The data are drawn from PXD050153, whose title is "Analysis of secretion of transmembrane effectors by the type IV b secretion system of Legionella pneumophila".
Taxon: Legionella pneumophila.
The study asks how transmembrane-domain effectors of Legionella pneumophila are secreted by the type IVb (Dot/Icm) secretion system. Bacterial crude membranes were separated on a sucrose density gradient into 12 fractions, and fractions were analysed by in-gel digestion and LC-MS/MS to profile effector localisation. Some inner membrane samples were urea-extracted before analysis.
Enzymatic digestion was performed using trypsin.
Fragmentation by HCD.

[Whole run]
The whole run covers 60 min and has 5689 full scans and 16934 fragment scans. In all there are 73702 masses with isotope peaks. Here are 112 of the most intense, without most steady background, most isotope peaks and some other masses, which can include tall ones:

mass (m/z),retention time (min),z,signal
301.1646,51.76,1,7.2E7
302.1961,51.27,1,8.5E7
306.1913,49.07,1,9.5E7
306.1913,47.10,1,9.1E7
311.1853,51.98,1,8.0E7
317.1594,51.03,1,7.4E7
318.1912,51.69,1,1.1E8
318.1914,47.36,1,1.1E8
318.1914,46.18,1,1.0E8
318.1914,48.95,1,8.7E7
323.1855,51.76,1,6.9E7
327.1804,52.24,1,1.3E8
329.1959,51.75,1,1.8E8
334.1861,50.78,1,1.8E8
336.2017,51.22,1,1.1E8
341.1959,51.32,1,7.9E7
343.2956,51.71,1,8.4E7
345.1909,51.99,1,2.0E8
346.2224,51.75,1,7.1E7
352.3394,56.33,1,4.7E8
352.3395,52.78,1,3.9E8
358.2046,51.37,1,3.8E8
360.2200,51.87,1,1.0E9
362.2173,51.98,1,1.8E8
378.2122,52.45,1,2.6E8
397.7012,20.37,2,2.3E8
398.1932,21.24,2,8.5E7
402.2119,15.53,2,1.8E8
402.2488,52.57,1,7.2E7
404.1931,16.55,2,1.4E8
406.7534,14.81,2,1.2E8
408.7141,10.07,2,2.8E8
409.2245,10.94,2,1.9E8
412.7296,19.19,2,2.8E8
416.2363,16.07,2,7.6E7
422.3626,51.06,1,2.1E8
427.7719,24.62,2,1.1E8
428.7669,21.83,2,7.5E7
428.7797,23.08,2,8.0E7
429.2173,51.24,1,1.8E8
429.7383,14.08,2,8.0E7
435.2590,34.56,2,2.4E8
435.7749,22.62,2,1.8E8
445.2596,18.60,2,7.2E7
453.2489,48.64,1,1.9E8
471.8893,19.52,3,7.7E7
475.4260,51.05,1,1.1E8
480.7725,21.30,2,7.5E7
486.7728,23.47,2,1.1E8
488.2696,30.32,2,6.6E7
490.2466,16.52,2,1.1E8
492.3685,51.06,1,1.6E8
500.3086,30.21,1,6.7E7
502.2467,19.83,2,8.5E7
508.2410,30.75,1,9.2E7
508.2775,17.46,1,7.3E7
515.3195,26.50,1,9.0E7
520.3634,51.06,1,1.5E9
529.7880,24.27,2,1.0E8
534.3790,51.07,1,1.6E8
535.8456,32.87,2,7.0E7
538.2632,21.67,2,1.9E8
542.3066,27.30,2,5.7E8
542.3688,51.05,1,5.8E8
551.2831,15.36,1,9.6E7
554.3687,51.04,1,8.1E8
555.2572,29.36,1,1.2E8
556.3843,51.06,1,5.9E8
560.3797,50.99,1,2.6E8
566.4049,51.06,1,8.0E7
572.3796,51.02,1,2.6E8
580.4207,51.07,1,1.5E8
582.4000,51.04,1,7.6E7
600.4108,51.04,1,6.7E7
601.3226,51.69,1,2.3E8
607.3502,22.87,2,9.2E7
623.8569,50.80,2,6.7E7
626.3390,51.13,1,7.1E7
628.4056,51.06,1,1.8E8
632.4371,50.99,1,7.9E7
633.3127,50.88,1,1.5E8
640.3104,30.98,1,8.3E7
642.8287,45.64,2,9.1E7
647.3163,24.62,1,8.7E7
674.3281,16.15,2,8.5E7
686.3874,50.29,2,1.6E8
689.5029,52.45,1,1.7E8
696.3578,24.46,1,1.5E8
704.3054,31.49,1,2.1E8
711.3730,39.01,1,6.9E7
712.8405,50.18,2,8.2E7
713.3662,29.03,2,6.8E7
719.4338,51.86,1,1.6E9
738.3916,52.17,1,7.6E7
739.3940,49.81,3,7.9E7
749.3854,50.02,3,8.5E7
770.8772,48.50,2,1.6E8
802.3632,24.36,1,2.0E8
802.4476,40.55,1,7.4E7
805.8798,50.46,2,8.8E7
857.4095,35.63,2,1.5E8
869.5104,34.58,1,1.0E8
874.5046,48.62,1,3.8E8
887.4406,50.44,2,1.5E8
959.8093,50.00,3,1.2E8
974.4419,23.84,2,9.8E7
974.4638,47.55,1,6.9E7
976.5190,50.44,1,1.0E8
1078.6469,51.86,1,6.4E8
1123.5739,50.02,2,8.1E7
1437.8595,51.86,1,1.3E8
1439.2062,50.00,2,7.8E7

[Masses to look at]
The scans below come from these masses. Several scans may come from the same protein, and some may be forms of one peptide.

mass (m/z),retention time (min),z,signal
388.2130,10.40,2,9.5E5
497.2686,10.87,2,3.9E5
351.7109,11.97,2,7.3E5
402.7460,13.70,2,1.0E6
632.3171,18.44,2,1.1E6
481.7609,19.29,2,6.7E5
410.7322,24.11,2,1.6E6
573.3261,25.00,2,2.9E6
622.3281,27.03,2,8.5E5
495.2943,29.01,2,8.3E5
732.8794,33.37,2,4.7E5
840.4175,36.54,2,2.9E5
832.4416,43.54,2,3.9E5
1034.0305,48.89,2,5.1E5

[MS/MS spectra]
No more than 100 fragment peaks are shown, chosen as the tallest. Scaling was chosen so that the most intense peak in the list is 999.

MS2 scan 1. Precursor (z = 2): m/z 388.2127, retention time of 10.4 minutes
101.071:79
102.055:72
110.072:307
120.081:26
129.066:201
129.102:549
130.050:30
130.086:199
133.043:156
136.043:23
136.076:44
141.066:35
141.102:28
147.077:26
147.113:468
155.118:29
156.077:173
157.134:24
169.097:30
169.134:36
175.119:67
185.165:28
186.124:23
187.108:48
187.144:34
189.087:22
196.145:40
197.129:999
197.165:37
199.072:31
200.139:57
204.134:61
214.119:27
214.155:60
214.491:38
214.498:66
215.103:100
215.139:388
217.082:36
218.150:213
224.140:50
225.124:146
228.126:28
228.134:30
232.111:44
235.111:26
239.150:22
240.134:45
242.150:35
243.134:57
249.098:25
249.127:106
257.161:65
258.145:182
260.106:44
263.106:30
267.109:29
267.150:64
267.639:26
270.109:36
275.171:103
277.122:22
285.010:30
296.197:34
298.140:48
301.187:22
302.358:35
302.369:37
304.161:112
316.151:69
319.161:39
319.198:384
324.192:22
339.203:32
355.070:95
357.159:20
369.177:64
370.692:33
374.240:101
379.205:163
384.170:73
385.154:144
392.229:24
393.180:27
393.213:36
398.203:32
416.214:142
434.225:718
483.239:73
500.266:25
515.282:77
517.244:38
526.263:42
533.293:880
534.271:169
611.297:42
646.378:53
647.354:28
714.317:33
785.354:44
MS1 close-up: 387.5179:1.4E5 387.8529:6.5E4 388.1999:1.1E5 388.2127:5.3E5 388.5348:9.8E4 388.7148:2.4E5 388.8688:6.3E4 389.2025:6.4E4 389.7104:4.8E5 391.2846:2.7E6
Annotation:
y1	147.113
y2	218.150
y3	319.198
y4	434.225
y5	533.293
y5++	267.150
y6	646.378
b2	243.134
y1-H2O	129.102
y1-NH3	130.086
y2-H2O	200.139
y3-H2O	301.187
y4-H2O	416.214
y5-H2O	515.282
y5-H2O++	258.145
b2-H2O	225.124
b3-H2O	324.192
a1	102.055
a2	215.139
p-H2O++	379.205
int. VD-CO	187.108
int. DT-CO	189.087
int. DT-H2O	199.072
int. VD	215.103
int. DT	217.082
int. VDT-H2O	298.140
int. VDT	316.151
Peptide call: EIVDTAK
Conf.: confident
Protein: Small ribosomal subunit protein uS10 (rpsJ, Q5ZYP4)

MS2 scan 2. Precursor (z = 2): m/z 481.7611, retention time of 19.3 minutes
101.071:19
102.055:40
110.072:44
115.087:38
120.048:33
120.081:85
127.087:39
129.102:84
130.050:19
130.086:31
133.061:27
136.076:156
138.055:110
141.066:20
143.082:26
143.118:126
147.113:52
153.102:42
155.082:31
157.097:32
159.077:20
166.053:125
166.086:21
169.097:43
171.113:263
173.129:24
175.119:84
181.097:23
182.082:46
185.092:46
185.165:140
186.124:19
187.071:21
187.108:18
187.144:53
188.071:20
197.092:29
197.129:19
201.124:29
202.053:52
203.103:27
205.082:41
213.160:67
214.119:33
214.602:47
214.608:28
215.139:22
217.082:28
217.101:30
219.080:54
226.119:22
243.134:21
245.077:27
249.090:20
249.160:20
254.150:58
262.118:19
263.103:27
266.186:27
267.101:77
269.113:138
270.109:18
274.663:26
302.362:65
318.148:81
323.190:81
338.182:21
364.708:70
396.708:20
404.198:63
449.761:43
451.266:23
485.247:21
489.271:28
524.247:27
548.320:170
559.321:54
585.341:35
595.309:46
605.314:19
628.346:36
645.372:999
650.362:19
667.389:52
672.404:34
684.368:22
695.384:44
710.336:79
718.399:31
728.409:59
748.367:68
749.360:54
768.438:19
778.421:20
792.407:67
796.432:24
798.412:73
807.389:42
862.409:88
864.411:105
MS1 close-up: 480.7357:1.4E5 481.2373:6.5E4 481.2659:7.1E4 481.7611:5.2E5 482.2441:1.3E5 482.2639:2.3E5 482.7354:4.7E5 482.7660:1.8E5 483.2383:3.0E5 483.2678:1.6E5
Annotation:
y1	175.119
y2	338.182
y3	451.266
y4	548.320
y4++	274.663
y5	645.372
y5++	323.190
y6	792.407
y6++	396.708
b2	171.113
b3	318.148
y5-NH3	628.346
y6-CH4SO	728.409
y6-CH4SO++	364.708
b2-H2O	153.102
b3-CH4SO	254.150
a2	143.118
p-CH4SO++	449.761
Y immonium	136.076
Peptide call: VAM(ox)PPLYR
Conf.: confident
Protein: DNA topoisomerase 4 subunit B (parE, A0A378KG45)

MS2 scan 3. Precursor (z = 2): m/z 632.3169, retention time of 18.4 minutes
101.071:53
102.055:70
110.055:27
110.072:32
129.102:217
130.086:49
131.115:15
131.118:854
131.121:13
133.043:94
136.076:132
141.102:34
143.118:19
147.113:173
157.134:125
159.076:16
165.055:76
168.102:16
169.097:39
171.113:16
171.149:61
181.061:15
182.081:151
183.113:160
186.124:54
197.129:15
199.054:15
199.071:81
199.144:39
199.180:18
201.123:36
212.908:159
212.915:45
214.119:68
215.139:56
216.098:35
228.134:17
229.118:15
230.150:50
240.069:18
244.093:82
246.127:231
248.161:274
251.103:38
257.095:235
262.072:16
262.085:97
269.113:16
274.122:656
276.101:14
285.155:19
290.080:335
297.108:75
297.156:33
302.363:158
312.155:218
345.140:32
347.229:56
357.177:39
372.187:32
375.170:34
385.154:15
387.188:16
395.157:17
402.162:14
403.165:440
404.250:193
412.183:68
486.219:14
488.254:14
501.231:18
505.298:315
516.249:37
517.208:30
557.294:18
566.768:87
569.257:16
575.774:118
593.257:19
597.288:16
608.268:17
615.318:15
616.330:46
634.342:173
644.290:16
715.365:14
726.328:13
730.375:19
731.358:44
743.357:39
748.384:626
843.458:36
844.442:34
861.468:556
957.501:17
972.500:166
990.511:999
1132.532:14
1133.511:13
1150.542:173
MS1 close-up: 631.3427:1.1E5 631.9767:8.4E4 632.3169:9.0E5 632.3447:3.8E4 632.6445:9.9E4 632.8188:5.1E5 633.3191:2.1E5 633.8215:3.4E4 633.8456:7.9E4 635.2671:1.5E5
Annotation:
y1	147.113
y2	248.161
y3	347.229
y4	404.250
y5	505.298
y6	634.342
y7	748.384
y8	861.468
y9	990.511
y10	1150.542
y10++	575.774
b2	274.122
b3	403.165
b4	516.249
y1-H2O	129.102
y1-NH3	130.086
y2-H2O	230.150
y6-H2O	616.330
y7-H2O	730.375
y7-NH3	731.358
y8-H2O	843.458
y8-NH3	844.442
y9-H2O	972.500
y10-H2O	1132.532
y10-NH3	1133.511
y10-H2O++	566.768
b3-H2O	385.154
a2	246.127
a3	375.170
a4	488.254
int. TG	159.076
int. VT-H2O	183.113
int. VT	201.123
int. NE-CO	216.098
int. LN	228.134
int. NE	244.093
int. C(cam)E-CO	262.085
int. C(cam)E	290.080
int. NET	345.140
int. ELN	357.177
int. ETGV	387.188
int. NETG	402.162
int. ELNE	486.219
int. C(cam)ELN	517.208
E immonium	102.055
C(cam) immonium	133.043
Peptide call: LC(cam)ELNETGVTK
Conf.: confident
Protein: DNA topoisomerase 4 subunit B (parE, A0A378KG45)

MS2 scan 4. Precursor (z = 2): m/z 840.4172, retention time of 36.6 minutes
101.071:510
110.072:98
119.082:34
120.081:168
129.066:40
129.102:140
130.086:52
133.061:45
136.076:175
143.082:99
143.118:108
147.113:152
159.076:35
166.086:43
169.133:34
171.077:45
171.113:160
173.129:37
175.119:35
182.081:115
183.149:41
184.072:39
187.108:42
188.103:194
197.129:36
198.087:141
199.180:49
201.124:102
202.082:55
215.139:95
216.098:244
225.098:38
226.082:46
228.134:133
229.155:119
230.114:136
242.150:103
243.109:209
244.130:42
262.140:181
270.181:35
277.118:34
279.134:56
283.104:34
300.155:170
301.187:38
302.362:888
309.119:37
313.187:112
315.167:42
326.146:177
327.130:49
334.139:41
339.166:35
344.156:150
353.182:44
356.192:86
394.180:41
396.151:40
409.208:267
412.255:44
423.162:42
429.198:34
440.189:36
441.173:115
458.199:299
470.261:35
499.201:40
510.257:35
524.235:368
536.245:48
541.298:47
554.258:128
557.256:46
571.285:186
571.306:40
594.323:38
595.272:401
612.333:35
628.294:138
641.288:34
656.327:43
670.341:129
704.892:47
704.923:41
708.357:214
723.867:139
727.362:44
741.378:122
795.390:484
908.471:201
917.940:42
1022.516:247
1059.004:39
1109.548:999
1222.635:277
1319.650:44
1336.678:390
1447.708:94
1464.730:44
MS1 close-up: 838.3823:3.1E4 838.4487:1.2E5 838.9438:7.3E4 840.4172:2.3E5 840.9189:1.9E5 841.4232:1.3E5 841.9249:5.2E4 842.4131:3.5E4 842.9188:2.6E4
Annotation:
y1	147.113
y2	262.140
y3	409.208
y4	524.235
y5	595.272
y6	708.357
y7	795.390
y8	908.471
y9	1022.516
y10	1109.548
y11	1222.635
y12	1336.678
y13	1464.730
b2	216.098
b3	344.156
b4	458.199
b5	571.285
y1-H2O	129.102
y1-NH3	130.086
y2-H2O	244.130
y12-NH3	1319.650
y13-NH3	1447.708
y13-H2O++	723.867
b2-H2O	198.087
b3-H2O	326.146
b3-NH3	327.130
b4-H2O	440.189
b4-NH3	441.173
b5-NH3	554.258
b6-NH3	641.288
a2	188.103
int. IS-CO	173.129
int. SN-H2O	184.072
int. IS	201.124
int. SN	202.082
int. NI	228.134
int. TQ	230.114
int. QN	243.109
int. LAD	300.155
int. NIS	315.167
int. ADF	334.139
int. QNI	356.192
Q immonium	101.071
F immonium	120.081
Peptide call: NTQNISNLSLADFDK
Conf.: confident
Protein: HlyD family efflux transporter periplasmic adaptor subunit (JBJ86_03650, A0AAN5PF27)

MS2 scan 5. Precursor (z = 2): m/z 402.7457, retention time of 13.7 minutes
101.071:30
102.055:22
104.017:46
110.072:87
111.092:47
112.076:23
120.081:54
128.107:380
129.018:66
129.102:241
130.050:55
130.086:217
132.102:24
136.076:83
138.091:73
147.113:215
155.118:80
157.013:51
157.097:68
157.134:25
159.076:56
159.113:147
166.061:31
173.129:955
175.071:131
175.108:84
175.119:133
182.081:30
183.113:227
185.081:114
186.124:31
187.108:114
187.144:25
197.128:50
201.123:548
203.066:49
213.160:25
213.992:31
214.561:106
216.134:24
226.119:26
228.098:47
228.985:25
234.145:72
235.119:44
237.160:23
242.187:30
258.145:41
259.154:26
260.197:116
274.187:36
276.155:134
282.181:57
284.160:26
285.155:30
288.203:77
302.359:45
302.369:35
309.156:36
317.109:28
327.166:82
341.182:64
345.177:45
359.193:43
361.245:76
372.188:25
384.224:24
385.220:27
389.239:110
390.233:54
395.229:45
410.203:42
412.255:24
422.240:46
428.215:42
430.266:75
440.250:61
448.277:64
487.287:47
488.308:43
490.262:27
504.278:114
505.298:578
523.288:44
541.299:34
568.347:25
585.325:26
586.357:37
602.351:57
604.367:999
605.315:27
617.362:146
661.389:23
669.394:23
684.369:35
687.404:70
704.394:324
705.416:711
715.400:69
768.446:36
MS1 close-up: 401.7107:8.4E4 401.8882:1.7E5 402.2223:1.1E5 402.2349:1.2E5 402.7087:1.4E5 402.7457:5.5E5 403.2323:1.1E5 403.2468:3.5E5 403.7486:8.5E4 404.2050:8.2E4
Annotation:
y1	147.113
y2	260.197
y3	361.245
y4	448.277
y5	505.298
y6	604.367
y7	705.416
b2	201.123
y1-H2O	129.102
y1-NH3	130.086
y2-H2O	242.187
y4-H2O	430.266
y5-H2O	487.287
y6-H2O	586.357
y7-H2O	687.404
b2-H2O	183.113
b3-H2O	282.181
a2	173.129
int. VG	157.097
int. TVG	258.145
int. TVGS	345.177
int. GSTI	359.193
Peptide call: VTVGSTIK
Conf.: confident
Protein: HlyD family efflux transporter periplasmic adaptor subunit (JBJ86_03650, A0AAN5PF27)

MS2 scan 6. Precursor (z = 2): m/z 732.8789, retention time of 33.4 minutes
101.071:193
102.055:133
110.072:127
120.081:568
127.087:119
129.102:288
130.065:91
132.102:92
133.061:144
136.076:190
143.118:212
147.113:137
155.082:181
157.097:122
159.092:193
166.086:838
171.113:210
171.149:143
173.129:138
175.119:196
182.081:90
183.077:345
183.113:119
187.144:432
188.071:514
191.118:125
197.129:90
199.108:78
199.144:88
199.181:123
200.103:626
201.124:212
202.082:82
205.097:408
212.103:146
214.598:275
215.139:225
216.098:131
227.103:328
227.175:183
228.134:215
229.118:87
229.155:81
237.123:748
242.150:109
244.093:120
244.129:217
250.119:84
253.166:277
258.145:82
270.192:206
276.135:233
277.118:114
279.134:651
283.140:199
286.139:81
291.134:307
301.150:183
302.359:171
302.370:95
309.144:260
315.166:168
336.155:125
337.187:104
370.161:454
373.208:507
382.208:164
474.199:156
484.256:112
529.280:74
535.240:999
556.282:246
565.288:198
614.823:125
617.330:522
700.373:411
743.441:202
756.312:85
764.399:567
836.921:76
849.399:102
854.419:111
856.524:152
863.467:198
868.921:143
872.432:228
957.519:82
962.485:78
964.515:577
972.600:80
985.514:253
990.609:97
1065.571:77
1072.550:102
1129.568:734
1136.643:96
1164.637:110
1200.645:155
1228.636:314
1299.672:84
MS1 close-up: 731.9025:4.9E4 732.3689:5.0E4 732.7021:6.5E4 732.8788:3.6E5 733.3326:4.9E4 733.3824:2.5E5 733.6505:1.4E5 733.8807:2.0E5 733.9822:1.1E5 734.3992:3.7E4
Annotation:
y1	166.086
y2	237.123
b2	270.192
b8	872.432
b9	985.514
b10	1072.550
b11	1129.568
b11++	565.288
b12	1228.636
b12++	614.823
b13	1299.672
b2-NH3	253.166
b8-H2O	854.419
b9-H2O++	484.256
b11-CH4SO	1065.571
b11-H2O++	556.282
b12-CH4SO	1164.637
a9	957.519
a12	1200.645
int. GVA	228.134
int. SGV	244.129
int. ISG	258.145
int. SGVA	315.166
int. ATIS	373.208
E immonium	102.055
F immonium	120.081
Peptide call: IRPGM(ox)EATISGVAF
Conf.: confident
Protein: HlyD family efflux transporter periplasmic adaptor subunit (JBJ86_03650, A0AAN5PF27)

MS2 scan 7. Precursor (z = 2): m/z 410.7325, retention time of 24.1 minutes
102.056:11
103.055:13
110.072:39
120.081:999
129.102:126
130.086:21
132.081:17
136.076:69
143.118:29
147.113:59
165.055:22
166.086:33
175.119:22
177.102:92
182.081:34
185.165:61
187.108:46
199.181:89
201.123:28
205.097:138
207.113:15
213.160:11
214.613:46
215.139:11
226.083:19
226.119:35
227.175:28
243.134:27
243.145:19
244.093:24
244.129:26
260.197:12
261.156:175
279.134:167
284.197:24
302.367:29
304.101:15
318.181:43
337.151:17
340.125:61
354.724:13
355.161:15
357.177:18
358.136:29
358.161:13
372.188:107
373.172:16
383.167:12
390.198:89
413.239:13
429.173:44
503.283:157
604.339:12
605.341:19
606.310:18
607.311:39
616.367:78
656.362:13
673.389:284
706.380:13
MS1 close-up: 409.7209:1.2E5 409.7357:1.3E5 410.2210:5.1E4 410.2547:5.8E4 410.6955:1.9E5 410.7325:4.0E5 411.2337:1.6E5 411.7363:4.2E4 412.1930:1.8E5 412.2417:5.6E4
Annotation:
y1	147.113
y2	261.156
y3	390.198
y4	503.283
y5	616.367
y6	673.389
b2	205.097
b3	318.181
y1-H2O	129.102
y1-NH3	130.086
y2-H2O	243.145
y2-NH3	244.129
y3-H2O	372.188
y3-NH3	373.172
y6-NH3	656.362
a2	177.102
int. LI-CO	199.181
int. IE-CO	215.139
int. EN-H2O	226.083
int. LI	227.175
int. IE	243.134
int. EN	244.093
int. GLI	284.197
int. IEN	357.177
int. GLIE	413.239
E immonium	102.056
F immonium	120.081
Peptide call: FGLIENK
Conf.: confident
Protein: Aminotransferase (JBK99_05850, A0A378KEY9)

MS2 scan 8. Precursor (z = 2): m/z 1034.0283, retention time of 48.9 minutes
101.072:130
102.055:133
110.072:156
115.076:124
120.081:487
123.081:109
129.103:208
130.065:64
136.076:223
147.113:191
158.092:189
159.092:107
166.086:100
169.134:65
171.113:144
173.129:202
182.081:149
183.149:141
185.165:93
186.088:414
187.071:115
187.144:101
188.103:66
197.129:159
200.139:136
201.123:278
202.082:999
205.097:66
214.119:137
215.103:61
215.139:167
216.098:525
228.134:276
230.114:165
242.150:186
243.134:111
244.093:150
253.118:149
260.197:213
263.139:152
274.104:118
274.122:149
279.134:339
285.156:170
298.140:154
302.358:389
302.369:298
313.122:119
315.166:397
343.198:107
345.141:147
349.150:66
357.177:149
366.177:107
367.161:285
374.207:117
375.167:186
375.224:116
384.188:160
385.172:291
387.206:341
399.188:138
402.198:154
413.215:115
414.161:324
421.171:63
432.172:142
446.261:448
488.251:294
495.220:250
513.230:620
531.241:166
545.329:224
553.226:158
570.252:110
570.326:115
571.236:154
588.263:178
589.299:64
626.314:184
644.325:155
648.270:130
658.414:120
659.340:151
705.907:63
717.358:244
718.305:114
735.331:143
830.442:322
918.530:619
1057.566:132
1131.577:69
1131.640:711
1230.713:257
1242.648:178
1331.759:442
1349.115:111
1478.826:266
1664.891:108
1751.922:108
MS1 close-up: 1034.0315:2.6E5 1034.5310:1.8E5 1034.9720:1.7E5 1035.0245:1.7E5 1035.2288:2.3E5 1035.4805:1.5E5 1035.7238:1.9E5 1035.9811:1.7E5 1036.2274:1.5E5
Annotation: no assignments
Peptide call: unidentified

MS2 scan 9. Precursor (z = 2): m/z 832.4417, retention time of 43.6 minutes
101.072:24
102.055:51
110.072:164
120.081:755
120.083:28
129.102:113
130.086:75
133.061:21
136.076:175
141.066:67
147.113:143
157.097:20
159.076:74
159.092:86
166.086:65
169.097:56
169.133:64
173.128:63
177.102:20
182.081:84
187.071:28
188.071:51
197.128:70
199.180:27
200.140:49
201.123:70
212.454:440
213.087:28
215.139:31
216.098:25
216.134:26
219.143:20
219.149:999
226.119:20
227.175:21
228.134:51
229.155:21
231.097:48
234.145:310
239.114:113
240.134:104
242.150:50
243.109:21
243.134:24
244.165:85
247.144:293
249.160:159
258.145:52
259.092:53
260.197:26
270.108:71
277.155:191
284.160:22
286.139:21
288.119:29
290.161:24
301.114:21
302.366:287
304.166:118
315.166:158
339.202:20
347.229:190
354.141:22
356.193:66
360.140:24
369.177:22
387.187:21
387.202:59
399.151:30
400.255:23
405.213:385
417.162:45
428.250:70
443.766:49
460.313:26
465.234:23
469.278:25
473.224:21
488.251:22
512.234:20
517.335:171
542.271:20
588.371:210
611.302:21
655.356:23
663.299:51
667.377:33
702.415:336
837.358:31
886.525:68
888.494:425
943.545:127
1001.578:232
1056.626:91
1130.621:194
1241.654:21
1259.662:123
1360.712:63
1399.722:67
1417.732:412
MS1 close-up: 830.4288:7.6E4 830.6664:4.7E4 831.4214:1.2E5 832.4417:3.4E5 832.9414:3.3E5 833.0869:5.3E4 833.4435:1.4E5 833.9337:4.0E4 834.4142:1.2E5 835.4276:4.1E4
Annotation:
y1	147.113
y2	234.145
y3	347.229
y4	460.313
y5	517.335
y6	588.371
y7	702.415
y8	888.494
y9	1001.578
y10	1130.621
y11	1259.662
y12	1360.712
y13	1417.732
b2	247.144
b3	304.166
b4	405.213
b6	663.299
y1-H2O	129.102
y1-NH3	130.086
y2-H2O	216.134
y11-H2O	1241.654
y13-H2O	1399.722
b4-H2O	387.202
a2	219.149
int. GT-H2O	141.066
int. VG	157.097
int. GT	159.076
int. IS-CO	173.128
int. LI-CO	199.180
int. IS	201.123
int. TE-H2O	213.087
int. EL-CO	215.139
int. LI	227.175
int. TE	231.097
int. VGT-H2O	240.134
int. AGL	242.150
int. NAG	243.109
int. EL	243.134
int. VGT	258.145
int. EE	259.092
int. GTE-H2O	270.108
int. GTE	288.119
int. NAGL	356.193
int. TEE	360.140
int. VGTE	387.187
int. GTEE	417.162
int. TEEL	473.224
E immonium	102.055
F immonium	120.081
W immonium	159.092
Peptide call: FVGTEELWNAGLISK
Conf.: confident
Protein: HlyD family efflux transporter periplasmic adaptor subunit (JBJ86_03650, A0AAN5PF27)

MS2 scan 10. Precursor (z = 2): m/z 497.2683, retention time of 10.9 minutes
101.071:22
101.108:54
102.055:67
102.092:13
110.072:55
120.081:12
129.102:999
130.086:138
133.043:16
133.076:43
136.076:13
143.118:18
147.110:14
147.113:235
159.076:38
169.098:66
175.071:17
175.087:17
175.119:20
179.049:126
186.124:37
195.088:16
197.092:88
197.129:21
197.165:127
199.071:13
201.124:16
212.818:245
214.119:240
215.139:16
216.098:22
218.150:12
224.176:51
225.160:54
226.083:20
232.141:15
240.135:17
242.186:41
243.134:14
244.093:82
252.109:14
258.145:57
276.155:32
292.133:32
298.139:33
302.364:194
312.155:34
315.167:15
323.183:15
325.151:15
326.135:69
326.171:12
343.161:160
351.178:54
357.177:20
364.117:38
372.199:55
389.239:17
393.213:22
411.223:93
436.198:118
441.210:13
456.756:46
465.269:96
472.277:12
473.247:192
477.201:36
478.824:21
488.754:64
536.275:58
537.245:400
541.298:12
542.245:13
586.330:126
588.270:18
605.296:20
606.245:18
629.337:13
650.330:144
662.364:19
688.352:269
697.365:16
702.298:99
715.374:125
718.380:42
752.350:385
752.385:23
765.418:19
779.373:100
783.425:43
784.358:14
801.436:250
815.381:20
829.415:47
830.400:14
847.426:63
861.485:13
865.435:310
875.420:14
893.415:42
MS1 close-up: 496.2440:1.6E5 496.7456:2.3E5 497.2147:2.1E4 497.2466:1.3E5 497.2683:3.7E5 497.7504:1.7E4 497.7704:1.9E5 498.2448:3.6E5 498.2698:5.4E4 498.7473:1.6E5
Annotation:
y1	147.113
y2	276.155
y3	389.239
y4	536.275
y6	752.350
y7	865.435
b2	242.186
b5	605.296
b6	718.380
b7	847.426
y1-H2O	129.102
y1-NH3	130.086
y2-H2O	258.145
y4-CH4SO	472.277
y6-CH4SO	688.352
y7-CH4SO	801.436
b2-H2O	224.176
b2-NH3	225.160
b5-CH4SO	541.298
b5-NH3	588.270
b6-NH3++	351.178
b7-CH4SO	783.425
b7-H2O	829.415
b7-NH3	830.400
a1	101.108
p-CH4SO++	465.269
p-NH3++	488.754
int. SEM(ox)	364.117
int. LSEM(ox)	477.201
E immonium	102.055
Peptide call: KLSEM(ox)LEK
Conf.: confident
Protein: HlyD family efflux transporter periplasmic adaptor subunit (JBJ86_03650, A0AAN5PF27)

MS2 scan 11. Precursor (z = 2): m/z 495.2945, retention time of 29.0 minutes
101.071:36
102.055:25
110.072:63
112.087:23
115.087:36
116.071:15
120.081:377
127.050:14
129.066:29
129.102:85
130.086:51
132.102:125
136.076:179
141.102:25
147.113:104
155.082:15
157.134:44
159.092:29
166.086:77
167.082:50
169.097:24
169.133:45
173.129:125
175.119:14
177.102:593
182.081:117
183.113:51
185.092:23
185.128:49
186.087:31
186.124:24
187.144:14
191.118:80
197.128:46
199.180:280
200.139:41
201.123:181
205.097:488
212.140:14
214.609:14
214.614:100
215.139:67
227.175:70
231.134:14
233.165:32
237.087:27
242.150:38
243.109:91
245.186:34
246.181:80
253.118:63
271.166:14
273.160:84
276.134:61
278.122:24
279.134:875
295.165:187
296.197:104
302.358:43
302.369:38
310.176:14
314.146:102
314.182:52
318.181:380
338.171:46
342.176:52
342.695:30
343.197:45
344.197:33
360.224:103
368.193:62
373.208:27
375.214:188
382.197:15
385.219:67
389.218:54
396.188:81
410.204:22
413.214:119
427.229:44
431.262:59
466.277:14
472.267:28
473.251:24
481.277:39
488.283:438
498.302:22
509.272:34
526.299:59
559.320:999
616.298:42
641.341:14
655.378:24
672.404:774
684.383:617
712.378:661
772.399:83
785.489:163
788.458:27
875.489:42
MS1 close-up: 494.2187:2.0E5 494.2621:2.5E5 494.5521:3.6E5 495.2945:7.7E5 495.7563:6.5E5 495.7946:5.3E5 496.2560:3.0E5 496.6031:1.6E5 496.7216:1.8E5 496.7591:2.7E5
Annotation:
y1	147.113
y2	246.181
y3	360.224
y5	488.283
y7	672.404
y8	785.489
b2	205.097
b3	318.181
b4	431.262
b6	559.320
y1-H2O	129.102
y1-NH3	130.086
y3-NH3	343.197
y7-NH3	655.378
a2	177.102
int. AG-CO	101.071
int. AG	129.066
int. IA-CO	157.134
int. IA	185.128
int. AN	186.087
int. II-CO	199.180
int. II	227.175
int. IAG	242.150
int. GAN	243.109
int. AGAN	314.146
int. GANV	342.176
F immonium	120.081
Peptide call: GFIIAGANVK
Conf.: confident
Protein: Aminotransferase (JBK99_05850, A0A378KEY9)

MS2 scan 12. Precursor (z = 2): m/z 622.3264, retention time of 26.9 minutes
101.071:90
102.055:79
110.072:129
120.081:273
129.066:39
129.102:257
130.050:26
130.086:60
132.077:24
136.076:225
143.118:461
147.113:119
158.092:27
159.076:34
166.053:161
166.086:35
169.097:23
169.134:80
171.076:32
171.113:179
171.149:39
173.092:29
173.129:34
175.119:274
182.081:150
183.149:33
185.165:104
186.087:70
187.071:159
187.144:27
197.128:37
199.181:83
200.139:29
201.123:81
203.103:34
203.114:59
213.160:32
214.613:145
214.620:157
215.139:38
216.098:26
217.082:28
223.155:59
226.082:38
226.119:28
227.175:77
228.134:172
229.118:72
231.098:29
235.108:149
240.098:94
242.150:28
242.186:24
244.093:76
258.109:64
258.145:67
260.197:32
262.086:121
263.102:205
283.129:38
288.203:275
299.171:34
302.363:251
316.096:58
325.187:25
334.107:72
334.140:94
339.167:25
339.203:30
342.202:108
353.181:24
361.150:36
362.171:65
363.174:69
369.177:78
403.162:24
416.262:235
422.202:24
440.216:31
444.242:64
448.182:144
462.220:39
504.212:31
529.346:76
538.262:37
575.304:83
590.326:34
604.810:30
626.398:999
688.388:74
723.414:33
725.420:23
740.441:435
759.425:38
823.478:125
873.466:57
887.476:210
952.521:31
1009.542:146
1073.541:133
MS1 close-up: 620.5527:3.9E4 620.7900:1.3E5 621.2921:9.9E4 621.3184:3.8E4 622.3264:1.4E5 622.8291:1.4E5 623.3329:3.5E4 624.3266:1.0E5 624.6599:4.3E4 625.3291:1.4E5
Annotation:
y1	175.119
y2	288.203
y3	416.262
y4	529.346
y5	626.398
y6	740.441
y7	887.476
y7++	444.242
y9	1073.541
b2	171.113
b3	228.134
b5	504.212
y1-NH3	158.092
y6-NH3	723.414
y7-CH4SO	823.478
y8-CH4SO	952.521
y9-CH4SO	1009.542
b4-H2O	339.167
b5-CH4SO	440.216
a2	143.118
a3	200.139
p-CH4SO++	590.326
int. GEM(ox)-H2O	316.096
int. NPI	325.187
int. GEM(ox)	334.107
int. PIQ	339.203
Q immonium	101.071
E immonium	102.055
Peptide call: GLGEM(ox)NPIQLR
Conf.: confident
Protein: DNA topoisomerase 4 subunit B (parE, A0A378KG45)

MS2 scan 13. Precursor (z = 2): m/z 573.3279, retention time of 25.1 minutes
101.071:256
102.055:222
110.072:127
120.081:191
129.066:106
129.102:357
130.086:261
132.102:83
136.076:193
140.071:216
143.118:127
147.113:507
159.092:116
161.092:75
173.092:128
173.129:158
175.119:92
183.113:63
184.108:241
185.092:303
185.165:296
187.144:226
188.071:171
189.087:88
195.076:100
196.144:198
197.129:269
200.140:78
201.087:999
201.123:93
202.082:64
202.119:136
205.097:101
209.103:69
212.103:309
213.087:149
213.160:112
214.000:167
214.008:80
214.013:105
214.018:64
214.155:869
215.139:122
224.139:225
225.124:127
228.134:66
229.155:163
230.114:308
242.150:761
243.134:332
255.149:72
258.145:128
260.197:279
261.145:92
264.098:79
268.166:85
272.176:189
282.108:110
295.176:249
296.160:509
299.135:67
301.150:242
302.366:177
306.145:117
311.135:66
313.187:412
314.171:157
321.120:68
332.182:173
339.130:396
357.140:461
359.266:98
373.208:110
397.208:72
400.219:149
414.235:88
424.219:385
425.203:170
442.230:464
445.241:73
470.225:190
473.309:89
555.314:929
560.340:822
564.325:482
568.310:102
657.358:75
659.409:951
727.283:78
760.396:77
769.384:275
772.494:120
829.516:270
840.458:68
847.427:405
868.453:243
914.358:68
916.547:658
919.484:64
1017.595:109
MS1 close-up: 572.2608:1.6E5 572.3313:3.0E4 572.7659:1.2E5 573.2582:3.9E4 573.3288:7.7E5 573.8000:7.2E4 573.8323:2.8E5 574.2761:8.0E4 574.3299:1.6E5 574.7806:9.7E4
Annotation:
y1	147.113
y2	260.197
y3	359.266
y4	473.309
y5	560.340
y6	659.409
y7	772.494
y8	829.516
y9	916.547
y10	1017.595
b2	230.114
y1-H2O	129.102
y1-NH3	130.086
b2-H2O	212.103
b2-NH3	213.087
b3-H2O	299.135
b4-NH3	357.140
b5-NH3	470.225
b6-H2O	568.310
b8-H2O	769.384
b9-H2O	868.453
a1	101.071
a2	202.119
p-H2O++	564.325
int. SGL	258.145
int. VSN	301.150
int. VSNV	400.219
int. LVSN	414.235
Peptide call: QTSGLVSNVIK
Conf.: fairly confident
Protein: DNA topoisomerase 4 subunit B (parE, A0A378KG45)

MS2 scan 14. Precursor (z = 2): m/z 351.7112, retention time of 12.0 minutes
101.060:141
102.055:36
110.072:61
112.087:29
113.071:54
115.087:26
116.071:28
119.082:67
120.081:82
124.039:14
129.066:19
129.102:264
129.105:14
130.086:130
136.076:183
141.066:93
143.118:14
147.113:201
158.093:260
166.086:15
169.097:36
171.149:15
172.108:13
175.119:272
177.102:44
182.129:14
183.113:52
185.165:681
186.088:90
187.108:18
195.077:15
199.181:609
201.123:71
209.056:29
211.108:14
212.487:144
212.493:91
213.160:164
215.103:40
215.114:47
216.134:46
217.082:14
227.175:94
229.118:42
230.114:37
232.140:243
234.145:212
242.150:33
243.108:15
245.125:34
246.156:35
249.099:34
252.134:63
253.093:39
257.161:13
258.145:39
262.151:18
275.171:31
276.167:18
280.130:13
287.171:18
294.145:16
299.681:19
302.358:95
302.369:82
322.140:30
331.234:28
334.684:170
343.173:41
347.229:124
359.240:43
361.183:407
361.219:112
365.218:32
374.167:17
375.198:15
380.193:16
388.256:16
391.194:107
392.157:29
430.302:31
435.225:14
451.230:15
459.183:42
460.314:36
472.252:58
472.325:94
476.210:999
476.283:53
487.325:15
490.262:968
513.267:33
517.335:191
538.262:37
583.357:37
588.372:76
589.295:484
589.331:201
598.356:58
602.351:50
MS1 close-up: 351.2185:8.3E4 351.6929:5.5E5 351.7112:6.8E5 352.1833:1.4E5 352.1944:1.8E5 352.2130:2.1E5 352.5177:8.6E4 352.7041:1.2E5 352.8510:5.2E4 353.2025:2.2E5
Relative to scan 9, this peptide measures about 961.46 Da lighter. Shared peaks include scan 9's y1, y2, y3, y4, y5 and y6.
Annotation:
y1	147.113
y2	234.145
y3	347.229
y4	460.314
y5	517.335
y6	588.372
b2	186.088
b3	243.108
y1-H2O	129.102
y1-NH3	130.086
y2-H2O	216.134
a2	158.093
a3	215.114
Peptide call: NAGLISK
Conf.: fairly confident
Protein: HlyD family efflux transporter periplasmic adaptor subunit (JBJ86_03650, A0AAN5PF27)

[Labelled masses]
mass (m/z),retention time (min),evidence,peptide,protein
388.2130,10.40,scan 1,EIVDTAK,rpsJ
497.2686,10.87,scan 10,KLSEM(ox)LEK,HlyD family efflux transporter periplasmic adaptor subunit (A0AAN5PF27)
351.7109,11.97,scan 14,NAGLISK,HlyD family efflux transporter periplasmic adaptor subunit (A0AAN5PF27)
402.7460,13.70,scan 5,VTVGSTIK,HlyD family efflux transporter periplasmic adaptor subunit (A0AAN5PF27)
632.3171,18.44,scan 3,LC(cam)ELNETGVTK,parE
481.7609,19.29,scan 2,VAM(ox)PPLYR,parE
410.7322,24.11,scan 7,FGLIENK,Aminotransferase (A0A378KEY9)
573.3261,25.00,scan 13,QTSGLVSNVIK,parE
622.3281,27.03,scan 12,GLGEM(ox)NPIQLR,parE
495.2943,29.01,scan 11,GFIIAGANVK,Aminotransferase (A0A378KEY9)
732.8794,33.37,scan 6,IRPGM(ox)EATISGVAF,HlyD family efflux transporter periplasmic adaptor subunit (A0AAN5PF27)
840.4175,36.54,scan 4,NTQNISNLSLADFDK,HlyD family efflux transporter periplasmic adaptor subunit (A0AAN5PF27)
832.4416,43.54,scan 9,FVGTEELWNAGLISK,HlyD family efflux transporter periplasmic adaptor subunit (A0AAN5PF27)
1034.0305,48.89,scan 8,unlabelled,-

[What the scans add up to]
- Scans 2, 3, 12 and 13: 4 peptides of DNA topoisomerase 4 subunit B (parE, A0A378KG45). These scans cover residues 147-157, 340-350, 520-527 and 565-575 of its 626 residues.
- Scans 4, 5, 6, 9, 10 and 14: 6 peptides of HlyD family efflux transporter periplasmic adaptor subunit (JBJ86_03650, A0AAN5PF27). These scans cover residues 117-131, 154-161, 166-180, 216-223 and 251-264 of its 381 residues.
- Scans 7 and 11: 2 peptides of Aminotransferase (JBK99_05850, A0A378KEY9). These scans cover residues 132-141 and 368-374 of its 397 residues.